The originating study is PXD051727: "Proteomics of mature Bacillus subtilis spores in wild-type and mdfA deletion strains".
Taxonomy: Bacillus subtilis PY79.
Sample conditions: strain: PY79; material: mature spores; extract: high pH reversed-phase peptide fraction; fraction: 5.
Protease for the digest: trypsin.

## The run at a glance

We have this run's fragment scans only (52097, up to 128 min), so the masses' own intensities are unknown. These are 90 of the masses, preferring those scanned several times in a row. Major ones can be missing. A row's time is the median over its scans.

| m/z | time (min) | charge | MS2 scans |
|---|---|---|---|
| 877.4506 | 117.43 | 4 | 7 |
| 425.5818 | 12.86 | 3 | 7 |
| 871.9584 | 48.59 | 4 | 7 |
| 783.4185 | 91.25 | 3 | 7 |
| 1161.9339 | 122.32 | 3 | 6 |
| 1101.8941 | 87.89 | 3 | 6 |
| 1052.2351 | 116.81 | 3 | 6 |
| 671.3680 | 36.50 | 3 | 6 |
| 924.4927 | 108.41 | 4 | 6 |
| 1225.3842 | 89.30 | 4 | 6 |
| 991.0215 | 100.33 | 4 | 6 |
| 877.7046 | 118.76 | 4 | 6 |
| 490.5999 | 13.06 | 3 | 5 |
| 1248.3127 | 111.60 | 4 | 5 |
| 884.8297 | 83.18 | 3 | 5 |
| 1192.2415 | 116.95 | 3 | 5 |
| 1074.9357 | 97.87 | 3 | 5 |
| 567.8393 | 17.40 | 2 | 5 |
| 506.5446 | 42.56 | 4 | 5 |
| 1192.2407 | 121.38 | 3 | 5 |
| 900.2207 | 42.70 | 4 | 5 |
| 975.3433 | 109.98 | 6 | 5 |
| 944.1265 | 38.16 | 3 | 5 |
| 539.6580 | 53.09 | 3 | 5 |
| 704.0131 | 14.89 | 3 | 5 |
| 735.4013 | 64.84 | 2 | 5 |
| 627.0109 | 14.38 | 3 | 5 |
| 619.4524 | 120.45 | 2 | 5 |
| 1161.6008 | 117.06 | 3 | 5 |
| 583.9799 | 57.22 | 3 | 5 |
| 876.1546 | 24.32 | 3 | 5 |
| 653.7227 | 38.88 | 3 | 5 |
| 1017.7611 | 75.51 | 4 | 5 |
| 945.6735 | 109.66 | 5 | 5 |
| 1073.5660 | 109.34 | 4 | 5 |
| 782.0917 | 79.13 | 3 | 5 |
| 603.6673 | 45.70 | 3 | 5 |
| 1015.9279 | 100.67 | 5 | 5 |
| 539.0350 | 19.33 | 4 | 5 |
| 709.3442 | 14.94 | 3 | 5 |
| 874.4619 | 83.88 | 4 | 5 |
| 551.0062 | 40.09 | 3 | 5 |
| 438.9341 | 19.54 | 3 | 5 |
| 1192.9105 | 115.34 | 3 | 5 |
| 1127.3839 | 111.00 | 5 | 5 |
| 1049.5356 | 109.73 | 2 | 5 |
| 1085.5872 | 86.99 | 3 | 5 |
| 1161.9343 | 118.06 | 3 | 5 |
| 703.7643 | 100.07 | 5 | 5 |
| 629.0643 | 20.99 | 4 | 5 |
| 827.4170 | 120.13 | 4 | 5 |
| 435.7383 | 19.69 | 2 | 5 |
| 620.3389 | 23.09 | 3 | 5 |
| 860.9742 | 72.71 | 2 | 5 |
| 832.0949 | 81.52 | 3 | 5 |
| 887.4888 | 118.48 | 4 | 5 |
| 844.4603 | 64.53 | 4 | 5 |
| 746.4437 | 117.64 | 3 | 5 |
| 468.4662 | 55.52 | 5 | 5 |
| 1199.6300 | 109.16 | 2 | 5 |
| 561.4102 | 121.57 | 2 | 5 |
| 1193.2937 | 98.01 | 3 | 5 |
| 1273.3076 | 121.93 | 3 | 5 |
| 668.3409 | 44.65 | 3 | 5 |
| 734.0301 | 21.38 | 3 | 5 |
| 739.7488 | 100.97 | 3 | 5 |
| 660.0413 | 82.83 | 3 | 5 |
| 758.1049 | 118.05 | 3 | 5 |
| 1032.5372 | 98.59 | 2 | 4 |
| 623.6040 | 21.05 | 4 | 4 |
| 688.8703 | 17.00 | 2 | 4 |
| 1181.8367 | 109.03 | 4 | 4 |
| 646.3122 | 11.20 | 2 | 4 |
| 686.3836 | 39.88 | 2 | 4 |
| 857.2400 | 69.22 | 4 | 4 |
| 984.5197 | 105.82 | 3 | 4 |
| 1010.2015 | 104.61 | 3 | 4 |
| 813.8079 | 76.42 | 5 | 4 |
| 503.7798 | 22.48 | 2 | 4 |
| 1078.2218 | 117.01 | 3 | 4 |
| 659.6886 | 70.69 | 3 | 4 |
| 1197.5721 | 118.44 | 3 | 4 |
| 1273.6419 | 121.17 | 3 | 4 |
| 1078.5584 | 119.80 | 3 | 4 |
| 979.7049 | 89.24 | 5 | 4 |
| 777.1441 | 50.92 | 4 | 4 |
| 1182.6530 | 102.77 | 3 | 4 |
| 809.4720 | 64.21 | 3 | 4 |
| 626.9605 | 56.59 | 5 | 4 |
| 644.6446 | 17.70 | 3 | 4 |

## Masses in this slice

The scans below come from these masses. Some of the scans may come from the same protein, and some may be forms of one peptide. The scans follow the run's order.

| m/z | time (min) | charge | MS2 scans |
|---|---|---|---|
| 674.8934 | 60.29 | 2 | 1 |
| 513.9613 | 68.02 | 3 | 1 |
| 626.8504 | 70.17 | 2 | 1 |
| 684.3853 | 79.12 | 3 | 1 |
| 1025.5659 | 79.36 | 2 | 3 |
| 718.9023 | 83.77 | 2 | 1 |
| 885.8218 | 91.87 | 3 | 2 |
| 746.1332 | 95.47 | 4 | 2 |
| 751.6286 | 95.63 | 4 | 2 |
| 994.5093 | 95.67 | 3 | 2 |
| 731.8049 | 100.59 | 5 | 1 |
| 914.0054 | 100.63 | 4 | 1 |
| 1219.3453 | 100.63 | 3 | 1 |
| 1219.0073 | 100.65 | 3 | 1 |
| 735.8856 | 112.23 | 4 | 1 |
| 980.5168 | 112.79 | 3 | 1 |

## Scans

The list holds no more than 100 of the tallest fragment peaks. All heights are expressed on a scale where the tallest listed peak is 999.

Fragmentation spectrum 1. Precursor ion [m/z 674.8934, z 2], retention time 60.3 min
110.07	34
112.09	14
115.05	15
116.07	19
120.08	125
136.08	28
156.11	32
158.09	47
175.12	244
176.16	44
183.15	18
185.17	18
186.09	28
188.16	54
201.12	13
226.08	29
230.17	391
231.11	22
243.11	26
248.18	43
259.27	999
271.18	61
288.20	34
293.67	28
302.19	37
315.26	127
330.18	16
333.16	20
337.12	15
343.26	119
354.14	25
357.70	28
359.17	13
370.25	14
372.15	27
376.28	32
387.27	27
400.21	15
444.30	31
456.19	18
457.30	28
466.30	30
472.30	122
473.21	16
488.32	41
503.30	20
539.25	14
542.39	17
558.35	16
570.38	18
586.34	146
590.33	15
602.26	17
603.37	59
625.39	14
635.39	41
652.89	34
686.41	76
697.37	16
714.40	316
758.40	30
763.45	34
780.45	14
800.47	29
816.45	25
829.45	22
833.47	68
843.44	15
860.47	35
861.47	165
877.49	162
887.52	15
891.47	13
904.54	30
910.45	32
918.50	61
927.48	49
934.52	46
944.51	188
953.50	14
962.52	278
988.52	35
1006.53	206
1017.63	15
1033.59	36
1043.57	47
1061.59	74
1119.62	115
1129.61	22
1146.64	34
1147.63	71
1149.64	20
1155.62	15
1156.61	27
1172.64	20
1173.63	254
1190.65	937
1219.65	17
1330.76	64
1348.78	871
Peaks accounted for:
- y1+, 175.12
- y2+, 288.20
- y3+, 387.27
- y4+, 488.32
- y5+, 635.39
- y6+, 763.45
- y7+, 877.49
- y8+, 1006.53
- b1+, 343.26
- b2+, 472.30
- b3+, 586.34
- b4+, 714.40
- b5+, 861.47
- b6+, 962.52
- b7+, 1061.59
- y1-NH3+, 158.09
- y2-NH3+, 271.18
- y3-NH3+, 370.25
- y7-NH3+, 860.47
- y8-H2O+, 988.52
- b4-NH3+, 697.37
- b6-H2O+, 944.51
- b7-H2O+, 1043.57
- a1+, 315.26
- a2+, 444.30
- a3+, 558.35
- a4+, 686.41
- a5+, 833.47
- a6+, 934.52
- a7+, 1033.59
- p+, 1348.78
- int ENQ-H2O, 354.14
- int ENQ, 372.15
- immonium R-NH3, 112.09
- immonium F, 120.08
- whole tag, 230.17
Plausible peptides:
* [TMT6plex]-IENQFTVLR, probability 99%
From: Tyrosine--tRNA ligase 1 (tyrS1, P22326)

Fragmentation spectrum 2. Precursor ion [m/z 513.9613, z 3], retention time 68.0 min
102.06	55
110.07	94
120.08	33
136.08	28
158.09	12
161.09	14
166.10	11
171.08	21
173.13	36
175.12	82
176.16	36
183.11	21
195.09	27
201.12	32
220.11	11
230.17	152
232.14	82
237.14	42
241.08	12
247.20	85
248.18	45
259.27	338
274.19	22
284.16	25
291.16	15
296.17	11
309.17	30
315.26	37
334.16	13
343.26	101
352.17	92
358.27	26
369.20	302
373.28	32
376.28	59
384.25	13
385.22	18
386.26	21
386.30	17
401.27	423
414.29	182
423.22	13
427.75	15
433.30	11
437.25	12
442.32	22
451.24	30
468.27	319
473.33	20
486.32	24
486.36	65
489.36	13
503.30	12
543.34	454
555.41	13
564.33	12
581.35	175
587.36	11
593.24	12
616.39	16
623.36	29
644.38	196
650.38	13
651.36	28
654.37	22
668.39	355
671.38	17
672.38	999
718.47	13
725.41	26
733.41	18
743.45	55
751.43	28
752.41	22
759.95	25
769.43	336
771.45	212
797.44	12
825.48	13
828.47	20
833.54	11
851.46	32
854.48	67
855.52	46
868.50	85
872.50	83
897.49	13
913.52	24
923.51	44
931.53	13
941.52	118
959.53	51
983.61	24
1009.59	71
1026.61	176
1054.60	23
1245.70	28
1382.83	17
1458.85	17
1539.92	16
Peaks accounted for:
- y1+, 175.12
- y2+, 232.14
- y3+, 369.20
- y4+, 468.27
- y5+, 581.35
- y6+, 668.39
- y7+, 769.43
- y7++, 385.22
- y8+, 868.50
- b1+, 343.26
- b2+, 414.29
- b3+, 543.34
- b4+, 672.38
- b5+, 771.45
- b6+, 872.50
- b7+, 959.53
- y1-NH3+, 158.09
- y3-NH3+, 352.17
- y4-NH3+, 451.24
- y5-NH3+, 564.33
- y6-H2O+, 650.38
- y6-NH3+, 651.36
- y7-H2O+, 751.43
- y7-NH3+, 752.41
- b4-H2O+, 654.37
- b6-H2O+, 854.48
- b7-H2O+, 941.52
- b8-H2O+, 1054.60
- a1+, 315.26
- a2+, 386.30
- a4+, 644.38
- a5+, 743.45
- a7+, 931.53
- int VT-CO, 173.13
- int VT-H2O, 183.11
- int HG, 195.09
- int VT, 201.12
- int VH, 237.14
- int SLVH, 437.25
- immonium E, 102.06
- immonium H, 110.07
- whole tag, 230.17
Plausible peptides:
* [TMT6plex]-LAEEVTSLVHGR, probability 99%
From: Tyrosine--tRNA ligase 1 (tyrS1, P22326)

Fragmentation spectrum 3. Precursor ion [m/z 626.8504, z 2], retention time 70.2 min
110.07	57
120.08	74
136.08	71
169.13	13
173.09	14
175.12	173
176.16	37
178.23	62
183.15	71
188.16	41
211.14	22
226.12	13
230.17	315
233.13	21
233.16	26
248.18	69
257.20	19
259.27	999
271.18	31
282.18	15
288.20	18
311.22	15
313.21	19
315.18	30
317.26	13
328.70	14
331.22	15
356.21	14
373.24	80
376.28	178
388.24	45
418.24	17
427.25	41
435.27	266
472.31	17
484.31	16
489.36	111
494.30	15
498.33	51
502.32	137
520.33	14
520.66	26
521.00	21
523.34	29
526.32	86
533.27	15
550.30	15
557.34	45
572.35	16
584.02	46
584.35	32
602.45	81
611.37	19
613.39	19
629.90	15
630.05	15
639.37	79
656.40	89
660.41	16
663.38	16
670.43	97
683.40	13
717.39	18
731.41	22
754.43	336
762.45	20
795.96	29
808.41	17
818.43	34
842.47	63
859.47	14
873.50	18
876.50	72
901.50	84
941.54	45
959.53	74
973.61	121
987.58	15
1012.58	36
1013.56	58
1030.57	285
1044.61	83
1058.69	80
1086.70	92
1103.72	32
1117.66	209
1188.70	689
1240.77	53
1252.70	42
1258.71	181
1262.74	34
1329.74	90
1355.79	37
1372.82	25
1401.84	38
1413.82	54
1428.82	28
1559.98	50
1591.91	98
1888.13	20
Peaks accounted for:
- y1+, 175.12
- y2+, 288.20
- y3+, 435.27
- y4+, 550.30
- y5+, 663.38
- y6+, 762.45
- y7+, 876.50
- b5+, 818.43
- y2-NH3+, 271.18
- y3-NH3+, 418.24
- y4-NH3+, 533.27
- y7-NH3+, 859.47
- b2-CH4SO+, 427.25
- b3-CH4SO+, 526.32
- b5-CH4SO+, 754.43
- b6-CH4SO+, 901.50
- p+, 1252.70
- immonium F, 120.08
- whole tag, 230.17
Plausible peptides:
* [TMT6plex]-M[Oxidation]NVIDFLR, probability 90%
From: Tyrosine--tRNA ligase 1 (tyrS1, P22326)

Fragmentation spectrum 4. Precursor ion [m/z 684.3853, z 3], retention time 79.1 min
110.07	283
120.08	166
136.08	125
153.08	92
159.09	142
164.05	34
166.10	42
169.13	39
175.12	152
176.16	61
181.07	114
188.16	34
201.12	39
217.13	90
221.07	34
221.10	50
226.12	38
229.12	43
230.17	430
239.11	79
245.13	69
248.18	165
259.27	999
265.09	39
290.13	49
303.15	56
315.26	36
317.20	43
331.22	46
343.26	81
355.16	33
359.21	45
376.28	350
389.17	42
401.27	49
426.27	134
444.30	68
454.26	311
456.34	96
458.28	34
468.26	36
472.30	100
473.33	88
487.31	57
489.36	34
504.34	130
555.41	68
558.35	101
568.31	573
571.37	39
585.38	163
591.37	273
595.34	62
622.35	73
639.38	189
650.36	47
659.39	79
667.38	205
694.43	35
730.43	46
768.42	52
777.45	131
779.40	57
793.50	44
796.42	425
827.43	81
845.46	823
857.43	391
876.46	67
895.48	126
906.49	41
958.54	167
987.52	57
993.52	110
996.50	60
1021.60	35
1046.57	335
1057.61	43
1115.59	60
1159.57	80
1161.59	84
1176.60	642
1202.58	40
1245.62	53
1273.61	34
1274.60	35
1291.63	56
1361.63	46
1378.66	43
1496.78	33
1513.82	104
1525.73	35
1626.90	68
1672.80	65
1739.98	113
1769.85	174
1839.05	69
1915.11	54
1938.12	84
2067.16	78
Peaks accounted for:
- y1+, 376.28
- y2+, 504.34
- y3+, 591.37
- y4+, 777.45
- y5+, 906.49
- y6+, 993.52
- b1+, 331.22
- b2+, 444.30
- b3+, 558.35
- b4+, 659.39
- b5+, 730.43
- b6+, 845.46
- b7+, 958.54
- b8+, 1057.61
- y2-NH3+, 487.31
- immonium W, 159.09
- whole tag, 230.17
Plausible peptides:
* [TMT6plex]-TLNTADIVSEWSQK[TMT6plex] with an M+1 precursor, probability 90%
From: Tyrosine--tRNA ligase 1 (tyrS1, P22326)

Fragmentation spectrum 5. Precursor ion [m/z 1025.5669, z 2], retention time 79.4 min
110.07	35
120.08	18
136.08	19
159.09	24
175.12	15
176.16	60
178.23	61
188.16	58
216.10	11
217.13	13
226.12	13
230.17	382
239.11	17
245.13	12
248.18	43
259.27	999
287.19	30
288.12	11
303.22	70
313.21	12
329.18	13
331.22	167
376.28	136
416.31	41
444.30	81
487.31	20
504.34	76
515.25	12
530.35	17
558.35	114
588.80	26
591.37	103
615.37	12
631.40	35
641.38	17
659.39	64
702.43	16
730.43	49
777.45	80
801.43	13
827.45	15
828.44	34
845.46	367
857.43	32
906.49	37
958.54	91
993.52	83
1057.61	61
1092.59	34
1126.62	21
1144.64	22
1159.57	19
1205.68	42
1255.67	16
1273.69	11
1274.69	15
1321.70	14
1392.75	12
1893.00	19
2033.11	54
Peaks accounted for:
- y1+, 376.28
- y2+, 504.34
- y3+, 591.37
- y4+, 777.45
- y5+, 906.49
- y6+, 993.52
- y7+, 1092.59
- y8+, 1205.68
- b1+, 331.22
- b2+, 444.30
- b3+, 558.35
- b4+, 659.39
- b5+, 730.43
- b6+, 845.46
- b7+, 958.54
- b8+, 1057.61
- b9+, 1144.64
- b10+, 1273.69
- y2-NH3+, 487.31
- b4-H2O+, 641.38
- b6-H2O+, 827.45
- b6-NH3+, 828.44
- b10-H2O+, 1255.67
- a1+, 303.22
- a2+, 416.31
- a3+, 530.35
- a4+, 631.40
- a5+, 702.43
- int NT, 216.10
- int TAD, 288.12
- int LNT, 329.18
- immonium W, 159.09
- whole tag, 230.17
- b10+ isotope, 1274.69
Plausible peptides:
* [TMT6plex]-TLNTADIVSEWSQK[TMT6plex], probability 99%
From: Tyrosine--tRNA ligase 1 (tyrS1, P22326)

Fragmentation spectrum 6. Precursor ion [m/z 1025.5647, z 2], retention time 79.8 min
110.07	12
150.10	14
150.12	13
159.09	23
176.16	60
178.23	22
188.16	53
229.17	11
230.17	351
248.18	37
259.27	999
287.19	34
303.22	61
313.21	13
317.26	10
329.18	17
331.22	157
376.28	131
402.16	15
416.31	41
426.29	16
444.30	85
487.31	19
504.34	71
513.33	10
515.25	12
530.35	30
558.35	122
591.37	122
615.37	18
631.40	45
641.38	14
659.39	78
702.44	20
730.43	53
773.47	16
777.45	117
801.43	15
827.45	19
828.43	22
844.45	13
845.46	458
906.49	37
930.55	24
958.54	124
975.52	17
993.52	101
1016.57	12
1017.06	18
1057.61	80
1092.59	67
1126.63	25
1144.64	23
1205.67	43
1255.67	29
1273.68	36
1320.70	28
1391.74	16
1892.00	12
Same precursor as scan 5 and at about the same time. Shared peaks include scan 5's y1+, y2+, y3+, y4+, y5+, y6+, y7+ and y8+.
Peaks accounted for:
- y1+, 376.28
- y2+, 504.34
- y3+, 591.37
- y4+, 777.45
- y5+, 906.49
- y6+, 993.52
- y7+, 1092.59
- y8+, 1205.67
- y9+, 1320.70
- y10+, 1391.74
- b1+, 331.22
- b2+, 444.30
- b3+, 558.35
- b4+, 659.39
- b5+, 730.43
- b6+, 845.46
- b7+, 958.54
- b8+, 1057.61
- b9+, 1144.64
- b10+, 1273.68
- y2-NH3+, 487.31
- y6-H2O+, 975.52
- b2-H2O+, 426.29
- b4-H2O+, 641.38
- b6-H2O+, 827.45
- b6-NH3+, 828.43
- b9-H2O+, 1126.63
- b10-H2O+, 1255.67
- a1+, 303.22
- a2+, 416.31
- a3+, 530.35
- a4+, 631.40
- a5+, 702.44
- a7+, 930.55
- p-H2O++, 1016.57
- p-NH3++, 1017.06
- int LNT, 329.18
- int NTAD, 402.16
- immonium W, 159.09
- whole tag, 230.17
Plausible peptides:
* [TMT6plex]-TLNTADIVSEWSQK[TMT6plex], probability 99%
From: Tyrosine--tRNA ligase 1 (tyrS1, P22326)

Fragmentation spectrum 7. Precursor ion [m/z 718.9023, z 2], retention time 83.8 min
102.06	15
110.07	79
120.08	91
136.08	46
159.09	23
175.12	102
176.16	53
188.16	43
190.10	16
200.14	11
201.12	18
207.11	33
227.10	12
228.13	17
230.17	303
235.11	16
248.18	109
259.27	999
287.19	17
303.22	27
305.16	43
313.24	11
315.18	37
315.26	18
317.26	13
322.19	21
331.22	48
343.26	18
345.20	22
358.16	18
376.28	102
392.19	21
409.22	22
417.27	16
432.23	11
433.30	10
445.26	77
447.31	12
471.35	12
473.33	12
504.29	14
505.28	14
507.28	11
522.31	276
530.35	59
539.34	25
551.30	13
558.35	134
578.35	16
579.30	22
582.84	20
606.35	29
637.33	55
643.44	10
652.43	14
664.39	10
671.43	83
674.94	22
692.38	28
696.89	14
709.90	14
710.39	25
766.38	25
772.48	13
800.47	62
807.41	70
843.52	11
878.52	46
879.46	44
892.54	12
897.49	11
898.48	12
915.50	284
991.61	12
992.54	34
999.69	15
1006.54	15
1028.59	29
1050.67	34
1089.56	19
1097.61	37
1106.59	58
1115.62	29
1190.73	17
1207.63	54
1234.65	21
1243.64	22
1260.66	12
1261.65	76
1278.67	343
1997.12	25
Peaks accounted for:
- y1+, 175.12
- y2+, 322.19
- y3+, 409.22
- y4+, 522.31
- y5+, 637.33
- y6+, 766.38
- y7+, 879.46
- y8+, 992.54
- y9+, 1106.59
- b1+, 331.22
- b2+, 445.26
- b3+, 558.35
- b4+, 671.43
- b5+, 800.47
- b6+, 915.50
- b7+, 1028.59
- b8+, 1115.62
- y2-NH3+, 305.16
- y3-NH3+, 392.19
- y4-H2O+, 504.29
- y4-NH3+, 505.28
- y9-NH3+, 1089.56
- b6-H2O+, 897.49
- b6-NH3+, 898.48
- b8-H2O+, 1097.61
- a1+, 303.22
- a2+, 417.27
- a3+, 530.35
- a4+, 643.44
- a5+, 772.48
- p-H2O++, 709.90
- p-NH3++, 710.39
- int LED, 358.16
- immonium E, 102.06
- immonium F, 120.08
- whole tag, 230.17
Plausible peptides:
* [TMT6plex]-TNLLEDLSFR, probability 99%
From: Tyrosine--tRNA ligase 1 (tyrS1, P22326)

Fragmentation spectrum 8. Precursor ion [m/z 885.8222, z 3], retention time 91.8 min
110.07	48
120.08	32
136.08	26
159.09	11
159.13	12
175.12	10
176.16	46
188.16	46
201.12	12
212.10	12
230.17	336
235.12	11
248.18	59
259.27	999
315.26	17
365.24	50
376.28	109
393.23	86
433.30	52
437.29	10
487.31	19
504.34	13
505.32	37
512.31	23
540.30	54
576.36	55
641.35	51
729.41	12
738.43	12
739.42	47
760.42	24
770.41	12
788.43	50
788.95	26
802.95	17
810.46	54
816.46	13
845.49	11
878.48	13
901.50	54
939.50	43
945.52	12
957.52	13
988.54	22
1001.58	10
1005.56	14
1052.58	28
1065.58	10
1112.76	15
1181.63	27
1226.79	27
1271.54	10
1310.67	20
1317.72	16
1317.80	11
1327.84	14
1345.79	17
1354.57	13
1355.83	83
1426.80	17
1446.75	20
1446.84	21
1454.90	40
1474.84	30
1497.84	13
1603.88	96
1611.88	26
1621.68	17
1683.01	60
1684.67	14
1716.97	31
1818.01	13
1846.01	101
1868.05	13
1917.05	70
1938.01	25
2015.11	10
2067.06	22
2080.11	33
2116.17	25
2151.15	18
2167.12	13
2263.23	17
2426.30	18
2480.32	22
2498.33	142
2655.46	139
Peaks accounted for:
- y1+, 376.28
- y2+, 505.32
- y3+, 576.36
- y4+, 739.42
- y5+, 810.46
- y6+, 939.50
- y7+, 1052.58
- y8+, 1181.63
- y9+, 1310.67
- y12+, 1868.05
- y13+, 2015.11
- y14+, 2116.17
- y15+, 2263.23
- b1+, 393.23
- b2+, 540.30
- b3+, 641.35
- b4+, 788.43
- b5+, 901.50
- b6+, 988.54
- b7+, 1345.79
- b8+, 1474.84
- b9+, 1603.88
- b10+, 1716.97
- b11+, 1846.01
- b12+, 1917.05
- b13+, 2080.11
- b14+, 2151.15
- y2-H2O+, 487.31
- b4-H2O+, 770.41
- b8-NH3++, 729.41
- a1+, 365.24
- a2+, 512.31
- a4+, 760.42
- a7+, 1317.80
- a8+, 1446.84
- a11+, 1818.01
- p+, 2655.46
- immonium F, 120.08
- immonium Y, 136.08
- whole tag, 230.17
Plausible peptides:
* [TMT6plex]-YFTFLSK[TMT6plex]EEIEAYAEK[TMT6plex], probability 99%
From: Tyrosine--tRNA ligase 1 (tyrS1, P22326)
Probable co-eluting peptide: [TMT6plex]-K[TMT6plex]IIEGLNEVIDPNQNVQIALETM[Oxidation]AGK[TMT6plex] (4+), giving y2+ 433.30, y3+ 504.34, y8+ 1065.58, b7+ 1226.79, b8+ 1355.83, b9+ 1454.90, b11+ 1683.01

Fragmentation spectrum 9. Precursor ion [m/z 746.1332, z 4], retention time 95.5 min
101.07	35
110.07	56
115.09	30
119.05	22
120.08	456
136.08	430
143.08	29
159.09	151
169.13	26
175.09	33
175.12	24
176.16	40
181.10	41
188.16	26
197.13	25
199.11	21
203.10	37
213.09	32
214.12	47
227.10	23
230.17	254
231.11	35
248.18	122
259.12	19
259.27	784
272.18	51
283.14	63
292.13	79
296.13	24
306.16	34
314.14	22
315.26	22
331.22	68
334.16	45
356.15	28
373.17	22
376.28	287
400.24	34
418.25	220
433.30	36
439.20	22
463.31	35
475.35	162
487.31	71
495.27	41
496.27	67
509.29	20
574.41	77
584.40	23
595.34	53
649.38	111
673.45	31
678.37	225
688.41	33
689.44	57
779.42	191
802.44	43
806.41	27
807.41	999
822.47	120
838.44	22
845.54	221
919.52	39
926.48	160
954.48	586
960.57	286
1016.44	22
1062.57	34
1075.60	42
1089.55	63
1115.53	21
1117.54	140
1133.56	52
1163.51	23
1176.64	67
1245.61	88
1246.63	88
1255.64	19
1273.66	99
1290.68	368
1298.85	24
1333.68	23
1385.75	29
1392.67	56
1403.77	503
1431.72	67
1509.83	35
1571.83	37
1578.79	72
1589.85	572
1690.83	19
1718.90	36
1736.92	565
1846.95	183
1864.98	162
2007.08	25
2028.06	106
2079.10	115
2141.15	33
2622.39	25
Peaks accounted for:
- y1+, 376.28
- y2+, 475.35
- y3+, 574.41
- y4+, 689.44
- y5+, 845.54
- y6+, 960.57
- y7+, 1075.60
- y8+, 1176.64
- y9+, 1290.68
- y10+, 1403.77
- y11+, 1589.85
- y12+, 1736.92
- y13+, 1864.98
- y14+, 2028.06
- b1+, 331.22
- b2+, 418.25
- b4+, 678.37
- b5+, 807.41
- b6+, 954.48
- b7+, 1117.54
- b8+, 1245.61
- b9+, 1392.67
- y9-NH3+, 1273.66
- y12-H2O+, 1718.90
- b2-H2O+, 400.24
- a3+, 487.31
- a5+, 779.42
- a6+, 926.48
- a7+, 1089.55
- int YQ, 292.13
- int FW-CO, 306.16
- int FW, 334.16
- int FYQ, 439.20
- immonium Q, 101.07
- immonium F, 120.08
- immonium Y, 136.08
- immonium W, 159.09
- whole tag, 230.17
Plausible peptides:
* [TMT6plex]-TSPYEFYQFWINTDDRDVVK[TMT6plex], probability 99%
From: Tyrosine--tRNA ligase 1 (tyrS1, P22326)

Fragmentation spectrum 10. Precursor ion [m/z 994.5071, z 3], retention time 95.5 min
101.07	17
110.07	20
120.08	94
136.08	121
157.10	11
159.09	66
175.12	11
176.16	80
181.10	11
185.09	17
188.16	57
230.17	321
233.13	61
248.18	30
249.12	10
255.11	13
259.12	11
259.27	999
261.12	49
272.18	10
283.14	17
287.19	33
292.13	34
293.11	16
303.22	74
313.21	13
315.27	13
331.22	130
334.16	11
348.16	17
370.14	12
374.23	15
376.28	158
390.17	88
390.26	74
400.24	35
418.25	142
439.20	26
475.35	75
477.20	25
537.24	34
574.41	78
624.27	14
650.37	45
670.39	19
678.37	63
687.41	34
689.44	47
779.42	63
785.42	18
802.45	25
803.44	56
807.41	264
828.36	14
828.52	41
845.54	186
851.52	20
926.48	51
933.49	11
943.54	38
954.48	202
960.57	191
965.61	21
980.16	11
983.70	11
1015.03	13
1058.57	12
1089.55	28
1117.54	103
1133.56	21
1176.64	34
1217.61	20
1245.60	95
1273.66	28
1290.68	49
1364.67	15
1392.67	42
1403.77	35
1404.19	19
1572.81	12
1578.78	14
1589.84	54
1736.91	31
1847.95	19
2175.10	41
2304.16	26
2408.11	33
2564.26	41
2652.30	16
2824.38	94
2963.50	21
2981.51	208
The same neutral mass as scan 9, in a different charge state and at about the same time. The peaks in common include scan 9's y3+, y4+, y5+, y6+, y8+, y9+, y10+ and y11+.
Peaks accounted for:
- y1+, 376.28
- y2+, 475.35
- y3+, 574.41
- y4+, 689.44
- y5+, 845.54
- y6+, 960.57
- y8+, 1176.64
- y9+, 1290.68
- y10+, 1403.77
- y11+, 1589.84
- y15+, 2175.10
- y16+, 2304.16
- y18+, 2564.26
- b1+, 331.22
- b2+, 418.25
- b4+, 678.37
- b5+, 807.41
- b6+, 954.48
- b7+, 1117.54
- b8+, 1245.60
- b9+, 1392.67
- b17+, 2408.11
- y5-NH3+, 828.52
- y6-NH3+, 943.54
- y7-NH3+, 1058.57
- y9-NH3+, 1273.66
- y11-NH3+, 1572.81
- y13-NH3+, 1847.95
- b2-H2O+, 400.24
- a1+, 303.22
- a2+, 390.26
- a4+, 650.37
- a5+, 779.42
- a6+, 926.48
- a7+, 1089.55
- a8+, 1217.61
- a9+, 1364.67
- p+, 2981.51
- int SP-CO, 157.10
- int SP, 185.09
- int PY-CO, 233.13
- int PY, 261.12
- int YQ, 292.13
- int YE, 293.11
- int FW, 334.16
- int SPY, 348.16
- int PYE, 390.17
- int FYQ, 439.20
- int SPYE, 477.20
- int PYEF, 537.24
- int PYEFYQ, 828.36
- immonium Q, 101.07
- immonium F, 120.08
- immonium Y, 136.08
- immonium W, 159.09
- whole tag, 230.17
Plausible peptides:
* [TMT6plex]-TSPYEFYQFWINTDDRDVVK[TMT6plex], probability 99%
From: Tyrosine--tRNA ligase 1 (tyrS1, P22326)

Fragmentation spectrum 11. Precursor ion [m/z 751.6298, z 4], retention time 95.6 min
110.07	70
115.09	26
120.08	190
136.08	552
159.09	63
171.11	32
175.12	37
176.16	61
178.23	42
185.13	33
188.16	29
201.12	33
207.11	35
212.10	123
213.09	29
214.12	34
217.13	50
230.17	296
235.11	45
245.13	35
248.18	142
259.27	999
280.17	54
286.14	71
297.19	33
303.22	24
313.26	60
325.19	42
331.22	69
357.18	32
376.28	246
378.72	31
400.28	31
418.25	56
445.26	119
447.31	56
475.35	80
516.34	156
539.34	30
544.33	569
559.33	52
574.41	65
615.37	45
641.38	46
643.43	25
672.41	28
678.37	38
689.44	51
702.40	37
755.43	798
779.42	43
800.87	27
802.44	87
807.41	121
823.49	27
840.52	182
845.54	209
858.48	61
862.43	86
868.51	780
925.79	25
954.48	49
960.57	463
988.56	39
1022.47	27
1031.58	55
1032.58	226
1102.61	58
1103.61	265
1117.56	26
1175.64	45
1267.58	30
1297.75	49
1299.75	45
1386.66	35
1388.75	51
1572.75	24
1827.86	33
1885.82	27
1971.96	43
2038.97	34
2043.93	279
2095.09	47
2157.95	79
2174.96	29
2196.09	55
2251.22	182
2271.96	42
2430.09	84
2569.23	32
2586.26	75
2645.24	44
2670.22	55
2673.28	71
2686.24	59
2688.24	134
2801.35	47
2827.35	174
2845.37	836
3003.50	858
Peaks accounted for: none made
Plausible peptides: no reliable match

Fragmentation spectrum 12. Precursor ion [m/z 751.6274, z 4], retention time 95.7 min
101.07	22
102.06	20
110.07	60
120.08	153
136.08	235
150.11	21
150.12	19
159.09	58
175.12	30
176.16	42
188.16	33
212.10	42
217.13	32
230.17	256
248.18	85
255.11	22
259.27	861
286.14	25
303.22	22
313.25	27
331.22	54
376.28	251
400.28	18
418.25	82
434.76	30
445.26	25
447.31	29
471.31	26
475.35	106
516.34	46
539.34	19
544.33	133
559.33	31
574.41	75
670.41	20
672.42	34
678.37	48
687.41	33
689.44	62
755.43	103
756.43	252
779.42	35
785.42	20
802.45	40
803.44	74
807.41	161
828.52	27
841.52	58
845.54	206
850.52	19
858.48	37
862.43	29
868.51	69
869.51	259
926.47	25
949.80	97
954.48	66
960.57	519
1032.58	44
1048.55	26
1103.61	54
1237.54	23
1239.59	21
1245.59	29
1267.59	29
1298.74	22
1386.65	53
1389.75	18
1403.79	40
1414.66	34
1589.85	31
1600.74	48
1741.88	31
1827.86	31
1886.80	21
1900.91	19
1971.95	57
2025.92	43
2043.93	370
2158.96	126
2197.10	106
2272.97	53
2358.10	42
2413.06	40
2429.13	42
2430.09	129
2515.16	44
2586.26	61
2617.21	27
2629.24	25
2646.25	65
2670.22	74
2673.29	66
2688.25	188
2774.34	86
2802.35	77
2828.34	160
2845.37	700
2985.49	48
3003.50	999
Peaks accounted for: none made
Plausible peptides: no peptide assigned

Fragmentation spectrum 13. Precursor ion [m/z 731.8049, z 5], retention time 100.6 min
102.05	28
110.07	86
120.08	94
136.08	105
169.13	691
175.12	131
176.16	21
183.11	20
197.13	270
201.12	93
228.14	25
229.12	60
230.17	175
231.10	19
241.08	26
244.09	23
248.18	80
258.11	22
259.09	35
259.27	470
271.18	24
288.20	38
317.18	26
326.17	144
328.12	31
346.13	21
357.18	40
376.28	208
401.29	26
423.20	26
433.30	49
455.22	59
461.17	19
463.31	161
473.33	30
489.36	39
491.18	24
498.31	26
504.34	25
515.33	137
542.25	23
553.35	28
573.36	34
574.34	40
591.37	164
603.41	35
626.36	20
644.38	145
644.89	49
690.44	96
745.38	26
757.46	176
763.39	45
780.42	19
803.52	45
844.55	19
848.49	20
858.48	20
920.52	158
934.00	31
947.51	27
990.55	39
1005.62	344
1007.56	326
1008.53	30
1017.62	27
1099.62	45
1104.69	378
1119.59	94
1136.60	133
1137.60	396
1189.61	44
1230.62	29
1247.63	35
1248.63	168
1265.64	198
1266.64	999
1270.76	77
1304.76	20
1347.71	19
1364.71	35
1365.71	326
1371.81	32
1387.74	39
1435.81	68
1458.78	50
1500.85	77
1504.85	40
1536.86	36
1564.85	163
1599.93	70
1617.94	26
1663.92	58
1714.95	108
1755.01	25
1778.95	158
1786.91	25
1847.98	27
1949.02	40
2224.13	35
Peaks accounted for:
- y1+, 376.28
- y2+, 463.31
- y3+, 591.37
- y4+, 690.44
- y5+, 803.52
- y7+, 1017.62
- b5+, 1005.62
- b6+, 1104.69
- b8++, 644.89
- b9+, 1435.81
- b10+, 1564.85
- b11+, 1663.92
- b12+, 1778.95
- b16+, 2224.13
- y3-H2O+, 573.36
- y3-NH3+, 574.34
- y21-NH3++, 1266.64
- b8-H2O+, 1270.76
- b9-CH4SO+, 1371.81
- b10-CH4SO+, 1500.85
- b11-CH4SO+, 1599.93
- b12-CH4SO+, 1714.95
- b13-H2O+, 1847.98
- b14-H2O+, 1949.02
- a10+, 1536.86
- int PSM[Oxidation]E, 461.17
- int M[Oxidation]EVD, 491.18
- immonium E, 102.05
- immonium F, 120.08
- whole tag, 230.17
Plausible peptides:
* [TMT6plex]-VGFK[TMT6plex]DVPSM[Oxidation]EVDSTQELSLVDVLVQSK[TMT6plex] with an M+2 precursor, probability 98%
From: Tyrosine--tRNA ligase 1 (tyrS1, P22326)

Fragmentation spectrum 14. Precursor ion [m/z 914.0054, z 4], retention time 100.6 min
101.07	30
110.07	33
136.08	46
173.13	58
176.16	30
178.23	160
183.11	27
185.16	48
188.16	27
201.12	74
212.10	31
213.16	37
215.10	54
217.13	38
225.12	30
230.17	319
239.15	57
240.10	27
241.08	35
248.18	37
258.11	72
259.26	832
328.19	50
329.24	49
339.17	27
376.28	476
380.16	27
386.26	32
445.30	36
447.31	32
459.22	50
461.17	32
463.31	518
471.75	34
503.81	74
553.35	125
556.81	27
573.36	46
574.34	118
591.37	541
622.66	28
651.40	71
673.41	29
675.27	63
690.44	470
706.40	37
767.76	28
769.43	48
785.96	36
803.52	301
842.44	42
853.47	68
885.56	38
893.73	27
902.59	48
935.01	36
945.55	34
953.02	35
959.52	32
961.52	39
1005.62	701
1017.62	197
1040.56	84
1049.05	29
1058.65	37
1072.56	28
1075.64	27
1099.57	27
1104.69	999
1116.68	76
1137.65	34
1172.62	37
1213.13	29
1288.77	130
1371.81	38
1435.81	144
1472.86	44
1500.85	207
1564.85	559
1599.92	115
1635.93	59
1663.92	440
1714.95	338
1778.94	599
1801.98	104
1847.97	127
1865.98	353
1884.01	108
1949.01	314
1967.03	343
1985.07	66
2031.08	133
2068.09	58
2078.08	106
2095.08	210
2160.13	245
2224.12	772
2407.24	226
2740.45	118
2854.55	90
Peaks accounted for:
- y1+, 376.28
- y2+, 463.31
- y3+, 591.37
- y4+, 690.44
- y5+, 803.52
- y6+, 902.59
- y7+, 1017.62
- y8+, 1116.68
- b1+, 329.24
- b2+, 386.26
- b5+, 1005.62
- b6+, 1104.69
- b8+, 1288.77
- b9+, 1435.81
- b10+, 1564.85
- b11+, 1663.92
- b12+, 1778.94
- b13+, 1865.98
- b14+, 1967.03
- b15+, 2095.08
- b16+, 2224.12
- y2-H2O+, 445.30
- y3-H2O+, 573.36
- y3-NH3+, 574.34
- y4-NH3+, 673.41
- y6-NH3+, 885.56
- b9-CH4SO+, 1371.81
- b10-CH4SO+, 1500.85
- b11-CH4SO+, 1599.92
- b12-CH4SO+, 1714.95
- b13-CH4SO+, 1801.98
- b13-H2O+, 1847.97
- b14-H2O+, 1949.01
- b15-CH4SO+, 2031.08
- b16-CH4SO+, 2160.13
- a11+, 1635.93
- int LS-CO, 173.13
- int LS-H2O, 183.11
- int LV-CO, 185.16
- int LS, 201.12
- int LV, 213.16
- int DV, 215.10
- int QE-H2O, 240.10
- int QE, 258.11
- int LVD, 328.19
- int PSM[Oxidation]E, 461.17
- int PSM[Oxidation]EVD, 675.27
- immonium Q, 101.07
- whole tag, 230.17
Plausible peptides:
* [TMT6plex]-VGFK[TMT6plex]DVPSM[Oxidation]EVDSTQELSLVDVLVQSK[TMT6plex], probability 99%
From: Tyrosine--tRNA ligase 1 (tyrS1, P22326)

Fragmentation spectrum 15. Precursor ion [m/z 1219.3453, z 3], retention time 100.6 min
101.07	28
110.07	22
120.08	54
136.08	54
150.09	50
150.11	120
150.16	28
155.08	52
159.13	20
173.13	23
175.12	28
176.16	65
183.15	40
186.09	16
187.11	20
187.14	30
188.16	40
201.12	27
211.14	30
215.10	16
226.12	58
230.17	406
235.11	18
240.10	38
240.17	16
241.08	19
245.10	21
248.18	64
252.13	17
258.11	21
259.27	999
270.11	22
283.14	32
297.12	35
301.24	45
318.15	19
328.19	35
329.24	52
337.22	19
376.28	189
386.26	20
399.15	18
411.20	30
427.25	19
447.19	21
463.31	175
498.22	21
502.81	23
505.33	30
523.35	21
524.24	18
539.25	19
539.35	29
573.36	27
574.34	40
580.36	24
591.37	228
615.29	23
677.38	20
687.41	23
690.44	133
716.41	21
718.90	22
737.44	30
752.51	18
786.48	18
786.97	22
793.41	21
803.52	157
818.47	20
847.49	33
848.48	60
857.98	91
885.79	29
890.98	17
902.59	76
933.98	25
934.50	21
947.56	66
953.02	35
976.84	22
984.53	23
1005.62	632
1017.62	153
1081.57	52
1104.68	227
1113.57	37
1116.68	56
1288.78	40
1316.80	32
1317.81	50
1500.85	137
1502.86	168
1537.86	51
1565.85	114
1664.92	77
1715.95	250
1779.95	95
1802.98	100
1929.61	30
Peaks accounted for:
- y1+, 376.28
- y2+, 463.31
- y3+, 591.37
- y4+, 690.44
- y5+, 803.52
- y6+, 902.59
- y7+, 1017.62
- y8+, 1116.68
- y10+, 1316.80
- b1+, 329.24
- b2+, 386.26
- b5+, 1005.62
- b6+, 1104.68
- b8+, 1288.78
- y3-H2O+, 573.36
- y3-NH3+, 574.34
- b10-CH4SO+, 1500.85
- a1+, 301.24
- a3+, 505.33
- int LVD, 328.19
- int LVDV, 427.25
- int GFK[TMT6plex]D, 677.38
- immonium Q, 101.07
- immonium F, 120.08
- whole tag, 230.17
- y10+ isotope, 1317.81
Plausible peptides:
* [TMT6plex]-VGFK[TMT6plex]DVPSM[Oxidation]EVDSTQELSLVDVLVQSK[TMT6plex] with an M+3 precursor, probability 98%
From: Tyrosine--tRNA ligase 1 (tyrS1, P22326)

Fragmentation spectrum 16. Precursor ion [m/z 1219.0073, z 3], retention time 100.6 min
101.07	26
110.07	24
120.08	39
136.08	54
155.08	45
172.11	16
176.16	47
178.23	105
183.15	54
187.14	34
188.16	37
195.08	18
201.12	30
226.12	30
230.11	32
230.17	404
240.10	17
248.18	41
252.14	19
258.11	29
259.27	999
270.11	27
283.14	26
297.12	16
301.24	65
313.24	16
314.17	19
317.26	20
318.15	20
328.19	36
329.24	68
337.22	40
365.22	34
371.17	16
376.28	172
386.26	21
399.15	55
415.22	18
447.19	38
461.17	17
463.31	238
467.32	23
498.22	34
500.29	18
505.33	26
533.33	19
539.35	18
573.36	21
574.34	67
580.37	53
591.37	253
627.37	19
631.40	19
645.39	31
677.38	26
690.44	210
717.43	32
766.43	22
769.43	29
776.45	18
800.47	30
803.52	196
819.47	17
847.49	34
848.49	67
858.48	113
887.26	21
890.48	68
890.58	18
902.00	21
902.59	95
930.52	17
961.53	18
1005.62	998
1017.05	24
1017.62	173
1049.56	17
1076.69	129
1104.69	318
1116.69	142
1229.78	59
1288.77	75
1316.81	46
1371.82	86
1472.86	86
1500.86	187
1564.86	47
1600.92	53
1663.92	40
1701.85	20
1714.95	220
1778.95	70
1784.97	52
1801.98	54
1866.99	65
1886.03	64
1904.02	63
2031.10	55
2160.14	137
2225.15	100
Peaks accounted for:
- y1+, 376.28
- y2+, 463.31
- y3+, 591.37
- y4+, 690.44
- y5+, 803.52
- y6+, 902.59
- y7+, 1017.62
- y8+, 1116.69
- y9+, 1229.78
- y10+, 1316.81
- b1+, 329.24
- b2+, 386.26
- b3+, 533.33
- b5+, 1005.62
- b6+, 1104.69
- b8+, 1288.77
- b10+, 1564.86
- b11+, 1663.92
- b12+, 1778.95
- y3-H2O+, 573.36
- y3-NH3+, 574.34
- b9-CH4SO+, 1371.82
- b10-CH4SO+, 1500.86
- b12-CH4SO+, 1714.95
- b13-CH4SO+, 1801.98
- b15-CH4SO+, 2031.10
- b16-CH4SO+, 2160.14
- a1+, 301.24
- a3+, 505.33
- a6+, 1076.69
- int LS, 201.12
- int TQ, 230.11
- int QE-H2O, 240.10
- int QE, 258.11
- int VDV, 314.17
- int LVD, 328.19
- int SLVD, 415.22
- int PSM[Oxidation]E, 461.17
- int GFK[TMT6plex]D, 677.38
- immonium Q, 101.07
- immonium F, 120.08
- whole tag, 230.17
Plausible peptides:
* [TMT6plex]-VGFK[TMT6plex]DVPSM[Oxidation]EVDSTQELSLVDVLVQSK[TMT6plex] with an M+2 precursor, probability 95%
From: Tyrosine--tRNA ligase 1 (tyrS1, P22326)

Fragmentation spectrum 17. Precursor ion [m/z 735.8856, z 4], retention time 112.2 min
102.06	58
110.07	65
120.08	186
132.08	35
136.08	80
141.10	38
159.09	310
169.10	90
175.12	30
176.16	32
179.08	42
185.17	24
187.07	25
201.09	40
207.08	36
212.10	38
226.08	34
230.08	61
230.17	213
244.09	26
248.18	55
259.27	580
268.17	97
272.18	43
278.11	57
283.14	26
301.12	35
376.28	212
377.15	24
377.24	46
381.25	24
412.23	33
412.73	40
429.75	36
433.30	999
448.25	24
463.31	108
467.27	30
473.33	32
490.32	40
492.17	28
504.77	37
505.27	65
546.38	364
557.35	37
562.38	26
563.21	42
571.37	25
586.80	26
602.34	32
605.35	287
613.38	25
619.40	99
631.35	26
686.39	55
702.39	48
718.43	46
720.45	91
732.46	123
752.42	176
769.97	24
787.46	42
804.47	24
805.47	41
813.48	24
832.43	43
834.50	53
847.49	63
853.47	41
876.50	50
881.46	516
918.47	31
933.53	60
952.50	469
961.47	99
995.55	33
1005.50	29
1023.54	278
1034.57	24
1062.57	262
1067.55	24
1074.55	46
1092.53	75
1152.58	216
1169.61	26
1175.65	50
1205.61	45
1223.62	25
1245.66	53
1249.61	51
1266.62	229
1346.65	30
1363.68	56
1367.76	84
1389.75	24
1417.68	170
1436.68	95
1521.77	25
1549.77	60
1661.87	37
Peaks accounted for:
- y1+, 376.28
- y2+, 433.30
- y3+, 546.38
- y4+, 732.46
- y5+, 847.49
- y8+, 1223.62
- b1+, 377.24
- b2+, 490.32
- b3+, 605.35
- b4+, 752.42
- b5+, 881.46
- b6+, 952.50
- b7+, 1023.54
- b8+, 1152.58
- b9+, 1266.62
- b10+, 1363.68
- y8-H2O+, 1205.61
- y10-H2O+, 1389.75
- b9-NH3+, 1249.61
- b10-NH3+, 1346.65
- b11-NH3+, 1417.68
- a5+, 853.47
- int PA-CO, 141.10
- int PA, 169.10
- int AN[Deamidated], 187.07
- int EA, 201.09
- int NP, 212.10
- int EN-H2O, 226.08
- int N[Deamidated]N, 230.08
- int EN, 244.09
- int PAV, 268.17
- int NPA, 283.14
- int AN[Deamidated]N, 301.12
- int N[Deamidated]NF, 377.15
- int PAVI, 381.25
- int N[Deamidated]NFD, 492.17
- immonium E, 102.06
- immonium F, 120.08
- immonium W, 159.09
- whole tag, 230.17
Plausible peptides:
* [TMT6plex]-FLDFEAAENPAVIAN[Deamidated]NFDWIGK[TMT6plex], probability 45%
* [TMT6plex]-FLDFEAAENPAVIANN[Deamidated]FDWIGK[TMT6plex], probability 40%
* [TMT6plex]-FLDFEAAENPAVIANNFDWIGK[TMT6plex] with an M+1 precursor, probability 5%
From: Tyrosine--tRNA ligase 1 (tyrS1, P22326)

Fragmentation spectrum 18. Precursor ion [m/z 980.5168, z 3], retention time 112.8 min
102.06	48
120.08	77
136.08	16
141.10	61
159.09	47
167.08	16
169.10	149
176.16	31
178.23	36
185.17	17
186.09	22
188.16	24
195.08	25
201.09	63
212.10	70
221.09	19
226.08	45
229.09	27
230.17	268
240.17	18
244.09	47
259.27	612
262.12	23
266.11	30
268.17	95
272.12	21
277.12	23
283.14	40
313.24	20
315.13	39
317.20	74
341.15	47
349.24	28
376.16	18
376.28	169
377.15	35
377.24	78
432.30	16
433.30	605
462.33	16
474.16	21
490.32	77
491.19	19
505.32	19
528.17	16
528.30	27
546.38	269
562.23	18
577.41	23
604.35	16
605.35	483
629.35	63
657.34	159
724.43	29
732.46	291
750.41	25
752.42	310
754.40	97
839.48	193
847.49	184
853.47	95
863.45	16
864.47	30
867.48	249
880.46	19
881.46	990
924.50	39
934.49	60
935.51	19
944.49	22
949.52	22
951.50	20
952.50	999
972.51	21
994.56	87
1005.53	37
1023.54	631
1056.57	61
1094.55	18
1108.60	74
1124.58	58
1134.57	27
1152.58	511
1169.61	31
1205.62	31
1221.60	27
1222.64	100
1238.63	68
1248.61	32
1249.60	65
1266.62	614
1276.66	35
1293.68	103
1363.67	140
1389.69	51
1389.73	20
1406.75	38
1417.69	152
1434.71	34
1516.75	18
Peaks accounted for:
- y1+, 376.28
- y2+, 433.30
- y3+, 546.38
- y4+, 732.46
- y5+, 847.49
- y6+, 994.56
- y7+, 1108.60
- y8+, 1222.64
- y9+, 1293.68
- y10+, 1406.75
- b1+, 377.24
- b2+, 490.32
- b3+, 605.35
- b4+, 752.42
- b5+, 881.46
- b6+, 952.50
- b7+, 1023.54
- b8+, 1152.58
- b9+, 1266.62
- b10+, 1363.67
- b11+, 1434.71
- y8-NH3+, 1205.62
- y9-NH3+, 1276.66
- y10-NH3+, 1389.73
- b5-H2O+, 863.45
- b6-H2O+, 934.49
- b7-H2O+, 1005.53
- b8-H2O+, 1134.57
- b9-H2O+, 1248.61
- b9-NH3+, 1249.60
- b11-NH3+, 1417.69
- b12-NH3+, 1516.75
- a1+, 349.24
- a2+, 462.33
- a4+, 724.43
- a5+, 853.47
- a6+, 924.50
- a8+, 1124.58
- a9+, 1238.63
- int PA-CO, 141.10
- int PA, 169.10
- int AN, 186.09
- int EA, 201.09
- int NP, 212.10
- int EN-H2O, 226.08
- int NN, 229.09
- int EN, 244.09
- int NF, 262.12
- int PAV, 268.17
- int EAA, 272.12
- int FE, 277.12
- int NPA, 283.14
- int AEN, 315.13
- int ENP, 341.15
- int NNF, 376.16
- int NFD, 377.15
- int NNFD, 491.19
- immonium E, 102.06
- immonium F, 120.08
- immonium W, 159.09
- whole tag, 230.17
Plausible peptides:
* [TMT6plex]-FLDFEAAENPAVIANNFDWIGK[TMT6plex], probability 99%
From: Tyrosine--tRNA ligase 1 (tyrS1, P22326)

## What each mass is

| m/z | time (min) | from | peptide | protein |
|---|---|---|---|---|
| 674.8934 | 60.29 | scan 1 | [TMT6plex]-IENQFTVLR | tyrS1 |
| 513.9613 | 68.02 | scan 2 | [TMT6plex]-LAEEVTSLVHGR | tyrS1 |
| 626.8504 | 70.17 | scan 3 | [TMT6plex]-M[Oxidation]NVIDFLR | tyrS1 |
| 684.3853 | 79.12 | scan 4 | [TMT6plex]-TLNTADIVSEWSQK[TMT6plex] with an M+1 precursor | tyrS1 |
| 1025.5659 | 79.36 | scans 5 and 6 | [TMT6plex]-TLNTADIVSEWSQK[TMT6plex] | tyrS1 |
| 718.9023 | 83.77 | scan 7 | [TMT6plex]-TNLLEDLSFR | tyrS1 |
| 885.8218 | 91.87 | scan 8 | [TMT6plex]-YFTFLSK[TMT6plex]EEIEAYAEK[TMT6plex] | tyrS1 |
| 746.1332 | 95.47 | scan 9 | [TMT6plex]-TSPYEFYQFWINTDDRDVVK[TMT6plex] | tyrS1 |
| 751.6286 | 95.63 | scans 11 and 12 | not assigned | - |
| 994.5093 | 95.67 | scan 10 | [TMT6plex]-TSPYEFYQFWINTDDRDVVK[TMT6plex] | tyrS1 |
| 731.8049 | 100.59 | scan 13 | [TMT6plex]-VGFK[TMT6plex]DVPSM[Oxidation]EVDSTQELSLVDVLVQSK[TMT6plex] with an M+2 precursor | tyrS1 |
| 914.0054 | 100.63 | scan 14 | [TMT6plex]-VGFK[TMT6plex]DVPSM[Oxidation]EVDSTQELSLVDVLVQSK[TMT6plex] | tyrS1 |
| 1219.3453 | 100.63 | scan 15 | [TMT6plex]-VGFK[TMT6plex]DVPSM[Oxidation]EVDSTQELSLVDVLVQSK[TMT6plex] with an M+3 precursor | tyrS1 |
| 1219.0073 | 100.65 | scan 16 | [TMT6plex]-VGFK[TMT6plex]DVPSM[Oxidation]EVDSTQELSLVDVLVQSK[TMT6plex] with an M+2 precursor | tyrS1 |
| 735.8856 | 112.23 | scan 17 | [TMT6plex]-FLDFEAAENPAVIAN[Deamidated]NFDWIGK[TMT6plex] (modification uncertain) | tyrS1 |
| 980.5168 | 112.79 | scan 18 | [TMT6plex]-FLDFEAAENPAVIANNFDWIGK[TMT6plex] | tyrS1 |

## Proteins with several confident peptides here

- Scans 1, 2, 3, 4, 5, 6, 7, 8, 9, 10, 13, 14, 15, 16, 17 and 18: 9 peptides of Tyrosine--tRNA ligase 1 (tyrS1, P22326). These scans cover residues 2-11, 88-101, 109-138, 248-267, 271-286, 300-311, 339-365 and 402-410 of its 422 residues.